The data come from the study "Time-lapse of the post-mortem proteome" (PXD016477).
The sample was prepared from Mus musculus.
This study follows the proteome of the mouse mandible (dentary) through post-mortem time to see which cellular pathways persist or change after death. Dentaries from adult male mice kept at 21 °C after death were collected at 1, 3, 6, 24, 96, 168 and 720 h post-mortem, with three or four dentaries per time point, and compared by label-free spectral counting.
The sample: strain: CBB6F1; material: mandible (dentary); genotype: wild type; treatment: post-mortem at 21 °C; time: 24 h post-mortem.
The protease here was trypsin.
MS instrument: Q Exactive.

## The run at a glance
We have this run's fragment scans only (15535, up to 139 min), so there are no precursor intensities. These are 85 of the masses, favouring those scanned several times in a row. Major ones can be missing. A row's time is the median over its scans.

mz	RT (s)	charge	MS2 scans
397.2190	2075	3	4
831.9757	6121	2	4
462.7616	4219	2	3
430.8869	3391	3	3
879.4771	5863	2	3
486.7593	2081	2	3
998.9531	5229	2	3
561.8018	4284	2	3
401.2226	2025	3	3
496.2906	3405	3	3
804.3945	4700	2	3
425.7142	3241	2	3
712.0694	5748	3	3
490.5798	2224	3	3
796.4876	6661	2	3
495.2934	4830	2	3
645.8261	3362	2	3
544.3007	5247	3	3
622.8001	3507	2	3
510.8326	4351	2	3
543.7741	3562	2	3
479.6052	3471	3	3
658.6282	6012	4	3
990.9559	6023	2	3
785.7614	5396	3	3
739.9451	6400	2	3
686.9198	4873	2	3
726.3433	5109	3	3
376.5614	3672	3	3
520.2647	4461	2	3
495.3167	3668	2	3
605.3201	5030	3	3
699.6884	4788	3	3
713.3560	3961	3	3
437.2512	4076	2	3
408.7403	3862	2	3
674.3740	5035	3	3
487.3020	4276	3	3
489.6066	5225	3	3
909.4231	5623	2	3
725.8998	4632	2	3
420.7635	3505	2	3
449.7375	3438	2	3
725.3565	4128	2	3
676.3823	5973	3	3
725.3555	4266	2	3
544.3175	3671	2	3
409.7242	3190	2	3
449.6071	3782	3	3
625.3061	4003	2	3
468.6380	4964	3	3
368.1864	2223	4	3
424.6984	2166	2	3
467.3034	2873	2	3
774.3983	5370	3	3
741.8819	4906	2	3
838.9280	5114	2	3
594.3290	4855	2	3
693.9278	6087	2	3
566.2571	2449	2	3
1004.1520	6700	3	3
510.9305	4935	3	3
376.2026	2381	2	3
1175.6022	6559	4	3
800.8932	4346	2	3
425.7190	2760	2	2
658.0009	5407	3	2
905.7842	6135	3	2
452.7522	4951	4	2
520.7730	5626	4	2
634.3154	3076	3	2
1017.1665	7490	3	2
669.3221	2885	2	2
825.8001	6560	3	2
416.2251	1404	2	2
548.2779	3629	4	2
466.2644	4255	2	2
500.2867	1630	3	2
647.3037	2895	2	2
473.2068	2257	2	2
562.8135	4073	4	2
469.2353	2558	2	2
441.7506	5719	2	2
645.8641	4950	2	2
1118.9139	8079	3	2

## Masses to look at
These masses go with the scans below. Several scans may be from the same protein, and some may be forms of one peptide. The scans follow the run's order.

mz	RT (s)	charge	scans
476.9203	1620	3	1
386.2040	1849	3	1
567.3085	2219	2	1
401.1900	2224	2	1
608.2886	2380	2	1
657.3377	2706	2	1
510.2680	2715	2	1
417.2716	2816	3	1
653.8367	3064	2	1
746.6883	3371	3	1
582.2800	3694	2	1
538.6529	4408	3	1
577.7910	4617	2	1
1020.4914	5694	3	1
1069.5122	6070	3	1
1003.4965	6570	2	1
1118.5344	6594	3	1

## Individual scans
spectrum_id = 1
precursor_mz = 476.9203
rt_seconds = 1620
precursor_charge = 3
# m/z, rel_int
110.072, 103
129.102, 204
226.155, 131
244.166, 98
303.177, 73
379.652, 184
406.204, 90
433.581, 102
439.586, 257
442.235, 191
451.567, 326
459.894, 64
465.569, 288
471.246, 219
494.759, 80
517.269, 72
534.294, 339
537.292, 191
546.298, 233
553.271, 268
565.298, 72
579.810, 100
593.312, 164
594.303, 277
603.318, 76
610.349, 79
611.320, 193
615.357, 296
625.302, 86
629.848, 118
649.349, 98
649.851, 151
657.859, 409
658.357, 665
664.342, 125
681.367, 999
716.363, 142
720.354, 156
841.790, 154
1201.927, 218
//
Ions assigned: 534.294 y5+, 681.367 y6+ +F, 579.810 y10++, 657.859 y12++ +GV, 611.320 b6+, 129.102 y1-H2O+, 517.269 y5-NH3+, 664.342 y6-NH3+, 649.349 y12-NH3++, 593.312 b6-H2O+, 594.303 b6-NH3+, 471.246 precursor-NH3+++, 110.072 imm H, 649.851 y12-NH3++ iso1
Candidates: {"NGVRPSHFSRGSK": 0.90}
Protein: Small ribosomal subunit protein eS19 (Rps19, Q9CZX8)

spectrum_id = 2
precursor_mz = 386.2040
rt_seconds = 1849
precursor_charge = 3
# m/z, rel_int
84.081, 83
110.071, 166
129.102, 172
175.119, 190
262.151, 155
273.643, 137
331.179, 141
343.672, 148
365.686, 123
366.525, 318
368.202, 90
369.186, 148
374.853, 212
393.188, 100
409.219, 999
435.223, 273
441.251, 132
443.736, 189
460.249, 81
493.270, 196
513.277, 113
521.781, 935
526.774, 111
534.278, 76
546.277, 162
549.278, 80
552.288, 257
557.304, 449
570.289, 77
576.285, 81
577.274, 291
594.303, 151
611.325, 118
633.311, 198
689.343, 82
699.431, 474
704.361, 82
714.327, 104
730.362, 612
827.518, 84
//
Compared with scan 1, the neutral mass is about 272.15 Da lighter. Shared peaks include that scan's b6+. Shifted by that mass, divided by the ion's charge: that scan's y5+ to 262.151 (y2+ here), y6+ to 409.219 (y3+ here), y10++ to 443.736 (y7++ here), y12++ to 521.781 (y9++ here).
Ions assigned: 175.119 y1+ +R, 262.151 y2+ +S, 409.219 y3+ +F, 546.277 y4+ +H, 273.643 y4++, 633.311 y5+ +S, 730.362 y6+ +P, 365.686 y6++, 443.736 y7++ +R, 493.270 y8++ +V, 521.781 y9++ +G, 611.325 b6+, 435.223 y7-NH3++, 594.303 b6-NH3+, 110.071 imm H
Candidates: {"NGVRPSHFSR": 0.99}
Protein: Small ribosomal subunit protein eS19 (Rps19, Q9CZX8)

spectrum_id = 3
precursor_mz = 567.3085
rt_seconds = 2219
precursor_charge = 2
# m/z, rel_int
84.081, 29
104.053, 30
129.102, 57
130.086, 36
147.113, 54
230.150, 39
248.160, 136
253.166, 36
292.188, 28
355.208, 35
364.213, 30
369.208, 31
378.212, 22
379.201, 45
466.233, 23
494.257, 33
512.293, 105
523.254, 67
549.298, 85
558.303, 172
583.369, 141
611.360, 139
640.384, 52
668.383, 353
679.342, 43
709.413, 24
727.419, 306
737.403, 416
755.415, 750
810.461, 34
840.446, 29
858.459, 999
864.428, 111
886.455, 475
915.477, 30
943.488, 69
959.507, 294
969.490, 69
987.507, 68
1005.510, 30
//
Ions assigned: 147.113 y1+ +K, 248.160 y2+ +T, 379.201 y3+ +M, 466.233 y4+ +S, 523.254 y5+ +G, 679.342 y7+ +GV, 864.428 y10+ +GGA, 512.293 b6+, 611.360 b7+ +V, 668.383 b8+ +G, 755.415 b9+ +S, 378.212 b9++, 886.455 b10+ +M, 987.507 b11+ +T, 494.257 b11++, 129.102 y1-H2O+, 130.086 y1-NH3+, 230.150 y2-H2O+, 253.166 b2-NH3+, 737.403 b9-H2O+, 369.208 b9-H2O++, 969.490 b11-H2O+, 583.369 a7+, 640.384 a8+, 727.419 a9+, 858.459 a10+, 959.507 a11+, 558.303 precursor-H2O++, 84.081 imm K-NH3, 104.053 imm M
Candidates: {"LRGGAGVGSMTK": 0.99}
Protein: Small ribosomal subunit protein eS19 (Rps19, Q9CZX8)

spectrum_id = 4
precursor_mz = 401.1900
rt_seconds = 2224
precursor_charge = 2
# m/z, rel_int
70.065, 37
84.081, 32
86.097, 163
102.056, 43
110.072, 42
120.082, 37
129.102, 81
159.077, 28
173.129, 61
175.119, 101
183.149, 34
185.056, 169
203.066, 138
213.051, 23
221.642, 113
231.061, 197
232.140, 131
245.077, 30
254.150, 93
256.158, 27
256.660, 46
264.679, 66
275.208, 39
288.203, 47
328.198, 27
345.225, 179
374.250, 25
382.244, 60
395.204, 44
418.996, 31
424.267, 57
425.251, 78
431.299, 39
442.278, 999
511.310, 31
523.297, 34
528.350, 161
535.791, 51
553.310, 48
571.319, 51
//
Ions assigned: 175.119 y1+ +R, 232.140 y2+ +G, 345.225 y3+ +L, 442.278 y4+ +P, 221.642 y4++, 571.319 y5+ +E, 231.061 b2+ +DD, 328.198 y3-NH3+, 424.267 y4-H2O+, 425.251 y4-NH3+, 553.310 y5-H2O+, 213.051 b2-H2O+, 203.066 a2+, 245.077 internal DE, 70.065 imm P, 86.097 imm L/I, 102.056 imm E
Candidates: {"DDEPLGR": 0.99}
Protein: Peptidyl-prolyl cis-trans isomerase A (Ppia, P17742)

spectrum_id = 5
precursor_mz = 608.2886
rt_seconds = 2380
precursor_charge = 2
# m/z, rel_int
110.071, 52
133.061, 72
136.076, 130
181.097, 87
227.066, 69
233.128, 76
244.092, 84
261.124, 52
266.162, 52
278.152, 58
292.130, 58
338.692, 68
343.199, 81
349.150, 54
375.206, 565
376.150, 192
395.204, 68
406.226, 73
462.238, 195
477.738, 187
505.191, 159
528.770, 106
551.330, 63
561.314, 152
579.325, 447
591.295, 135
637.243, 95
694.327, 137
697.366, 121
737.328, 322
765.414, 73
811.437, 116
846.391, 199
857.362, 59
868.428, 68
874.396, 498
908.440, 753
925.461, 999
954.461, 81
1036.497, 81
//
Ions assigned: 133.061 y1+ +N, 637.243 y5+, 266.162 b2+ +HK, 395.204 b3+ +E, 579.325 b5+ +LA, 338.692 b6++ +P, 954.461 b8+ +YD, 477.738 b8++, 244.092 y2-H2O+, 561.314 b5-H2O+, 551.330 a5+, 376.150 internal PYD, 505.191 internal PYDE, 110.071 imm H, 136.076 imm Y
Candidates: {"HKELAPYDEN": 0.99}
Protein: Small ribosomal subunit protein eS19 (Rps19, Q9CZX8)

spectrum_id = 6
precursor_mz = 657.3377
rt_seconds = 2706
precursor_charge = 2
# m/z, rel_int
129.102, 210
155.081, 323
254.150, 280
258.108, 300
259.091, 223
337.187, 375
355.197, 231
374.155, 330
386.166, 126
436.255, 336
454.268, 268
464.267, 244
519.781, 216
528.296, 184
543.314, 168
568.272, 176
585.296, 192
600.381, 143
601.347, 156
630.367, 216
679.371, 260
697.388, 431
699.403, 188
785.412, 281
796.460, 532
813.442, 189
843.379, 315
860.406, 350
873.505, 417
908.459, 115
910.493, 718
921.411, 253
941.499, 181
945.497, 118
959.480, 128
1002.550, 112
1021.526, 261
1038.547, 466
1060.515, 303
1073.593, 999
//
Ions assigned: 860.406 y7+, 959.480 y8+ +V, 1060.515 y9+ +T, 155.081 b2+ +PG, 254.150 b3+ +V, 355.197 b4+ +T, 454.268 b5+ +V, 697.388 b7+ +KD, 796.460 b8+ +V, 910.493 b9+ +N, 1038.547 b10+ +Q, 519.781 b10++, 258.108 y2-H2O+, 259.091 y2-NH3+, 386.166 y3-H2O+, 843.379 y7-NH3+, 337.187 b4-H2O+, 436.255 b5-H2O+, 679.371 b7-H2O+, 1021.526 b10-NH3+
Candidates: {"PGVTVKDVNQQE": 0.99}
Protein: Small ribosomal subunit protein eS19 (Rps19, Q9CZX8)

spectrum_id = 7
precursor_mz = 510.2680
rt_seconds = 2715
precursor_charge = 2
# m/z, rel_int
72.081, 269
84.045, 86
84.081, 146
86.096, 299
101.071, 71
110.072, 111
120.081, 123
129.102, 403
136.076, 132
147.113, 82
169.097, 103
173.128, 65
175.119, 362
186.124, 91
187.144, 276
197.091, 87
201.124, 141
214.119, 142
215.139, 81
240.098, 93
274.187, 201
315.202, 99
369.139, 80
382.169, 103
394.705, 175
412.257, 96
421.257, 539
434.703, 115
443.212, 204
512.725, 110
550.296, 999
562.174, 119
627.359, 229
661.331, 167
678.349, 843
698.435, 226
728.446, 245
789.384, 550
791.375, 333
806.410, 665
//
Ions assigned: 175.119 y1+ +R, 274.187 y2+ +V, 421.257 y3+ +F, 550.296 y4+ +E, 678.349 y5+ +Q, 806.410 y6+ +Q, 214.119 b2+ +VN, 661.331 y5-NH3+, 789.384 y6-NH3+, 394.705 y6-H2O++, 197.091 b2-NH3+, 186.124 a2+, 72.081 imm V, 84.045 imm E-H2O, 101.071 imm Q, 120.081 imm F
Candidates: {"VNQQEFVR": 0.99}
Protein: Small ribosomal subunit protein eS19 (Rps19, Q9CZX8)

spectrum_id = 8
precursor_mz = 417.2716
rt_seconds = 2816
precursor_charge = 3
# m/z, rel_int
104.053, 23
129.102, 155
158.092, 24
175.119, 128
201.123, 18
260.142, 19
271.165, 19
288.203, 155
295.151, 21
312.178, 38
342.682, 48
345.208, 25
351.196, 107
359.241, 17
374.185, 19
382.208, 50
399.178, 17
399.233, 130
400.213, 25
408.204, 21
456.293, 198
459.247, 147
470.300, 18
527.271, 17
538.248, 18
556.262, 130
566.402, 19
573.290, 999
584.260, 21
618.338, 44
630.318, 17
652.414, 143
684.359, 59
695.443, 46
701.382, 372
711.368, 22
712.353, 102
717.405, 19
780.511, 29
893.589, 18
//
Ions assigned: 175.119 y1+ +R, 359.241 y3+ +IA, 456.293 y4+ +P, 652.414 y6+ +PV, 780.511 y7+ +K, 893.589 y8+ +L, 470.300 b4+, 695.443 b6+ +KP, 158.092 y1-NH3+, 201.123 a2+
Candidates: {"VEKLKPVPIAR": 0.99}
Protein: Macrophage-capping protein (Capg, P24452)

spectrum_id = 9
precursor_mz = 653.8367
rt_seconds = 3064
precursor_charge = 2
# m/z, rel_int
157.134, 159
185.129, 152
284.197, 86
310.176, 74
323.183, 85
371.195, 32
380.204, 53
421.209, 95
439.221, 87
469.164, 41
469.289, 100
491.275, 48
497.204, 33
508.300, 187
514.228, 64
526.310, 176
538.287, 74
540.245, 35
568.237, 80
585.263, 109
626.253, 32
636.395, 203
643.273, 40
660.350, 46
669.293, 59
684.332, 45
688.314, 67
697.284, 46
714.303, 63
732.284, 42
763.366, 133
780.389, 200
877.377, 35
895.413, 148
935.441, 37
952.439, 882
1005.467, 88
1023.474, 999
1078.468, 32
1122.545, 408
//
Ions assigned: 310.176 y2+ +YK, 439.221 y3+ +E, 538.287 y4+ +V, 780.389 y6+ +QN, 895.413 y7+ +D, 952.439 y8+ +G, 1023.474 y9+ +A, 1122.545 y10+ +V, 185.129 b2+ +AI, 284.197 b3+ +V, 421.209 y3-H2O+, 763.366 y6-NH3+, 1005.467 y9-H2O+, 157.134 a2+
Candidates: {"AIVAGDQNVEYK": 0.99}
Protein: Four and a half LIM domains protein 1 (Fhl1, P97447)

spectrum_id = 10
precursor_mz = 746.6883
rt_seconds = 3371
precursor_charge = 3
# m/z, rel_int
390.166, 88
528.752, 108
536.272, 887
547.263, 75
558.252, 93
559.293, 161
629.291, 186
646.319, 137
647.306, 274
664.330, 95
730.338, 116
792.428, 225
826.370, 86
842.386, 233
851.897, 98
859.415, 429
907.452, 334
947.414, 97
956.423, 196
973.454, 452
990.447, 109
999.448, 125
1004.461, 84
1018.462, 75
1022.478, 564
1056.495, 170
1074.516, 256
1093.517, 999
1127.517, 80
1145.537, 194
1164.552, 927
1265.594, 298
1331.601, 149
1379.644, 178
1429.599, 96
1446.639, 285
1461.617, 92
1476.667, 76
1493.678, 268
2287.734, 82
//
Ions assigned: 536.272 y4+, 664.330 y5+ +Q, 792.428 y6+ +K, 907.452 y7+ +D, 1022.478 y8+ +D, 1093.517 y9+ +A, 547.263 y9++, 1164.552 y10+ +A, 1265.594 y11+ +T, 1379.644 y12+ +N, 1493.678 y13+ +N, 559.293 b5+, 859.415 b7+ +WN, 973.454 b8+ +N, 1074.516 b9+ +T, 1145.537 b10+ +A, 1331.601 b12+ +AD, 1446.639 b13+ +D, 851.897 b15++ +KQ, 646.319 y5-H2O+, 647.306 y5-NH3+, 1004.461 y8-H2O+, 1476.667 y13-NH3+, 842.386 b7-NH3+, 956.423 b8-NH3+, 1056.495 b9-H2O+, 528.752 b9-H2O++, 1127.517 b10-H2O+, 1429.599 b13-NH3+, 390.166 internal PYE
Candidates: {"KLGEMWNNTAADDKQPYEK": 0.99}
Protein: High mobility group protein B1 (Hmgb1, P63158)

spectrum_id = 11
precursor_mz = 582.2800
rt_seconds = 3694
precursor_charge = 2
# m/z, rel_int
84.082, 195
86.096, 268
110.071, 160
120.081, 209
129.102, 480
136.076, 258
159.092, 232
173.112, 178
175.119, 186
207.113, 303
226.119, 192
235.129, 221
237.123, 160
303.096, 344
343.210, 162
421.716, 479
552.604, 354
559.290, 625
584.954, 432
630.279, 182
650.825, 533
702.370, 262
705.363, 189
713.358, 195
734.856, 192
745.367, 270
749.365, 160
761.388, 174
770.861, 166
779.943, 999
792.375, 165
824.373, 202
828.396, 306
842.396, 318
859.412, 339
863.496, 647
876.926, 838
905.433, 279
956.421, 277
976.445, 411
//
Ions assigned: 559.290 b5+, 745.367 b6+ +W, 859.412 b7+ +N, 842.396 b7-NH3+, 956.421 b8-NH3+, 84.082 imm K-NH3, 86.096 imm L/I, 159.092 imm W
Candidates: {"KLGEMWNNTA": 0.70}
Protein: High mobility group protein B1 (Hmgb1, P63158), if the peptide is right

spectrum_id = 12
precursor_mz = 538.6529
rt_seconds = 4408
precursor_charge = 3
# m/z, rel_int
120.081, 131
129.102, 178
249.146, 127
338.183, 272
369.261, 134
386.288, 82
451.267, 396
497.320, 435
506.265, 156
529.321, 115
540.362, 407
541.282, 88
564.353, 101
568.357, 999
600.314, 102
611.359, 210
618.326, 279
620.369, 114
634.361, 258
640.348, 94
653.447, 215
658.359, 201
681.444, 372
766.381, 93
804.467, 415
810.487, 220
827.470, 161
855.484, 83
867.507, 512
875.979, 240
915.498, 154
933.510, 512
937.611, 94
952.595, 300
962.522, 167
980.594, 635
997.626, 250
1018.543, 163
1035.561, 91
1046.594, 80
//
Ions assigned: 506.265 y4+, 634.361 y5+ +K, 804.467 y7+ +GL, 933.510 y8+ +E, 1046.594 y9+ +L, 369.261 b3+ +RVL, 497.320 b4+ +Q, 568.357 b5+ +A, 681.444 b6+ +L, 810.487 b7+ +E, 867.507 b8+ +G, 980.594 b9+ +L, 620.369 b11++ +KM, 129.102 y1-H2O+, 915.498 y8-H2O+, 120.081 b2-NH3++, 611.359 b11-H2O++, 540.362 a5+, 653.447 a6+, 952.595 a9+
Candidates: {"RVLQALEGLKMVEK": 0.99}
Protein: Small ribosomal subunit protein eS19 (Rps19, Q9CZX8)

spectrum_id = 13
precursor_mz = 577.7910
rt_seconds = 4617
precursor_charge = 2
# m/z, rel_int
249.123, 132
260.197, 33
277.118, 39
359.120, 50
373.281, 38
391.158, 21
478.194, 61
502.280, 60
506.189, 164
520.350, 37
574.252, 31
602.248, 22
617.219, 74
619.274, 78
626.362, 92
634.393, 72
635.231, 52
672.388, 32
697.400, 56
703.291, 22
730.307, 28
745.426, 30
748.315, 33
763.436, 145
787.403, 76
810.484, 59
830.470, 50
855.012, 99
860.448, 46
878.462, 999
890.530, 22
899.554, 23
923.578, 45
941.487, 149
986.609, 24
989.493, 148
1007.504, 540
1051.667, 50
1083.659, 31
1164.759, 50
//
Ions assigned: 260.197 y2+ +LK, 373.281 y3+ +I, 520.350 y4+ +F, 634.393 y5+ +N, 763.436 y6+ +E, 878.462 y7+ +D, 1007.504 y8+ +E, 277.118 b2+ +FE, 635.231 b5+ +DEN, 745.426 y6-H2O+, 860.448 y7-H2O+, 989.493 y8-H2O+, 617.219 b5-H2O+, 249.123 a2+, 359.120 internal DEN, 391.158 internal ENF, 506.189 internal DENF
Candidates: {"FEDENFILK": 0.99}
Protein: Peptidyl-prolyl cis-trans isomerase A (Ppia, P17742)

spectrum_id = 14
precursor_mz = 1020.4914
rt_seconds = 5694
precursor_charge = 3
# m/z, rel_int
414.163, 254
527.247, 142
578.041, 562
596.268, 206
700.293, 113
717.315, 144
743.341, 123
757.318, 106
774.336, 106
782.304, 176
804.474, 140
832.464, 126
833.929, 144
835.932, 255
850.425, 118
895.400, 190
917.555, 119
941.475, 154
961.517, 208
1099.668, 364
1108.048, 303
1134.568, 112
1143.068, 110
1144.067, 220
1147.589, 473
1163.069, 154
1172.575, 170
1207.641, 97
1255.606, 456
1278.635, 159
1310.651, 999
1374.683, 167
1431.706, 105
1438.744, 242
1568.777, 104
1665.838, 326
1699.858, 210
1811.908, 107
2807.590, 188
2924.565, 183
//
Ions assigned: 717.315 y7+, 774.336 y8+ +G, 782.304 b6+, 895.400 b7+ +I, 1374.683 b11+, 1431.706 b12+ +G, 1811.908 b16+, 1108.048 b20++, 700.293 y7-NH3+, 757.318 y8-NH3+, 1255.606 b10-H2O+, 941.475 b17-NH3++, 1134.568 b21-H2O++, 1163.069 b22-H2O++
Candidates: {"FEDENFILKHTGPGILSMANAGPNTNGSQ": 0.90}
Protein: Peptidyl-prolyl cis-trans isomerase A (Ppia, P17742)

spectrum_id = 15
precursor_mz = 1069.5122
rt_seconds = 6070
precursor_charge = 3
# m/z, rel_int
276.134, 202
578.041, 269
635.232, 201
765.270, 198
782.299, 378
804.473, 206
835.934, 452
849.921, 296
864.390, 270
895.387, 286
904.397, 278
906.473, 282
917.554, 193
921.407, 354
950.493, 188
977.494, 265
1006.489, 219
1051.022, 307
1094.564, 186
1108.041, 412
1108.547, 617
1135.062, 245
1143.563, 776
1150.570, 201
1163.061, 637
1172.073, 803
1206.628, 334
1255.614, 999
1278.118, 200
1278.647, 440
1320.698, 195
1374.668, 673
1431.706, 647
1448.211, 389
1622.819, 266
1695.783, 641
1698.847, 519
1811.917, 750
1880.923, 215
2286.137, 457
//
Compared with scan 14, the neutral mass is about 147.06 Da heavier. The peaks in common include scan 14's b6+, b7+, b11+, b12+, b16+ and b20++. Moved by the same mass: scan 14's y7+ to 864.390 (y8+ here), y8+ to 921.407 (y9+ here).
Ions assigned: 864.390 y8+, 921.407 y9+ +G, 635.232 b5+, 782.299 b6+ +F, 895.387 b7+ +I, 1374.668 b11+, 1431.706 b12+ +G, 1698.847 b15+ +PGI, 849.921 b15++, 1811.917 b16+ +L, 906.473 b16++, 1051.022 b19++ +SMA, 1108.041 b20++ +N, 2286.137 b21+ +A, 1143.563 b21++, 1172.073 b22++ +G, 276.134 y2-H2O+, 1278.118 y25-NH3++, 765.270 b6-NH3+, 1255.614 b10-H2O+, 1880.923 b17-H2O+, 1006.489 b18-H2O++, 1135.062 b21-NH3++, 1163.061 b22-H2O++, 1448.211 b28-H2O++, 1108.547 b20++ iso1
Candidates: {"FEDENFILKHTGPGILSMANAGPNTNGSQF": 0.90}
Protein: Peptidyl-prolyl cis-trans isomerase A (Ppia, P17742)

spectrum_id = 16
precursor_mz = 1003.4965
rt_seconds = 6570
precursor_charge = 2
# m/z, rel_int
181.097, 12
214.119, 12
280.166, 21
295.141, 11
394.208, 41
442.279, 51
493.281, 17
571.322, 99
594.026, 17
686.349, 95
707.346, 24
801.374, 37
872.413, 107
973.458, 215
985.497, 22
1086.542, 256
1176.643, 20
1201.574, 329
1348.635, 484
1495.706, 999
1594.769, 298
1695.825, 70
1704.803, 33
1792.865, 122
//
Ions assigned: 442.279 y4+, 571.322 y5+ +E, 686.349 y6+ +D, 801.374 y7+ +D, 872.413 y8+ +A, 973.458 y9+ +T, 1086.542 y10+ +I, 1201.574 y11+ +D, 1348.635 y12+ +F, 1495.706 y13+ +F, 1594.769 y14+ +V, 1695.825 y15+ +T, 1792.865 y16+ +P, 214.119 b2+ +VN, 394.208 b4-H2O+, 493.281 b5-H2O+
Candidates: {"VNPTVFFDITADDEPLGR": 0.99}
Protein: Peptidyl-prolyl cis-trans isomerase A (Ppia, P17742)

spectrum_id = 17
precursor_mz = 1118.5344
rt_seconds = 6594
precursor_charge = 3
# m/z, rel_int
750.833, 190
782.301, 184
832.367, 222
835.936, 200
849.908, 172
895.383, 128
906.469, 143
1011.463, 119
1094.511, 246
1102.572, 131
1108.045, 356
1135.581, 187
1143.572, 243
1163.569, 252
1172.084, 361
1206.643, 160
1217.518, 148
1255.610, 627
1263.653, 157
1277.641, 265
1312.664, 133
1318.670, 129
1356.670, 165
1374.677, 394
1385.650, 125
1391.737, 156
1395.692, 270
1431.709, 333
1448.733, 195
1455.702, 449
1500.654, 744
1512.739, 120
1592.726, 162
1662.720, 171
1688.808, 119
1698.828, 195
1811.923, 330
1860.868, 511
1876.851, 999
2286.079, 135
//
Compared with scan 15, the neutral mass is about 147.07 Da heavier. The peaks in common include scan 15's b11+, b12+, b15+, b16+, b16++, b20++, b21++ and b22++. Shifted by that mass: scan 15's y8+ to 1011.463 (y9+ here).
Ions assigned: 1011.463 y9+, 782.301 b6+, 895.383 b7+ +I, 1374.677 b11+, 1431.709 b12+ +G, 1698.828 b15+ +PGI, 1811.923 b16+ +L, 906.469 b16++, 1108.045 b20++, 2286.079 b21+ +A, 1143.572 b21++, 1172.084 b22++ +G, 1277.641 b24++ +PN, 1255.610 b10-H2O+, 1356.670 b11-H2O+, 1163.569 b22-NH3++, 1512.739 b29-NH3++
Candidates: {"FEDENFILKHTGPGILSMANAGPNTNGSQFF": 0.90}
Protein: Peptidyl-prolyl cis-trans isomerase A (Ppia, P17742)

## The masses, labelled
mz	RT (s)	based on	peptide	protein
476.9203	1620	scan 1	NGVRPSHFSRGSK	Rps19
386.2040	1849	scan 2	NGVRPSHFSR	Rps19
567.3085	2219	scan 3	LRGGAGVGSMTK	Rps19
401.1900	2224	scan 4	DDEPLGR	Ppia
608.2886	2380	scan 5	HKELAPYDEN	Rps19
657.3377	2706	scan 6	PGVTVKDVNQQE	Rps19
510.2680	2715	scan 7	VNQQEFVR	Rps19
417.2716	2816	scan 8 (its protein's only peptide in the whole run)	VEKLKPVPIAR	Capg (rests on one peptide)
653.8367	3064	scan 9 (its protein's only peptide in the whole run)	AIVAGDQNVEYK	Fhl1 (rests on one peptide)
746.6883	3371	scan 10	KLGEMWNNTAADDKQPYEK	Hmgb1
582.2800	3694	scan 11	KLGEMWNNTA (uncertain)	Hmgb1, if the peptide is right
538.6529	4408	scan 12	RVLQALEGLKMVEK	Rps19
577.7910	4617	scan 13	FEDENFILK	Ppia
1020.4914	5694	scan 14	FEDENFILKHTGPGILSMANAGPNTNGSQ	Ppia
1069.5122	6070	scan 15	FEDENFILKHTGPGILSMANAGPNTNGSQF	Ppia
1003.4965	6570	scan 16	VNPTVFFDITADDEPLGR	Ppia
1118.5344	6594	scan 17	FEDENFILKHTGPGILSMANAGPNTNGSQFF	Ppia

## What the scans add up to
- Scans 1, 2, 3, 5, 6, 7 and 12: 7 peptides of Small ribosomal subunit protein eS19 (Rps19, Q9CZX8). These scans cover residues 2-16, 42-51, 66-77, 85-97 and 102-115 of its 145 residues.
- Scans 4, 13, 14, 15, 16 and 17: 6 peptides of Peptidyl-prolyl cis-trans isomerase A (Ppia, P17742). These scans cover residues 2-19 and 83-113 of its 164 residues.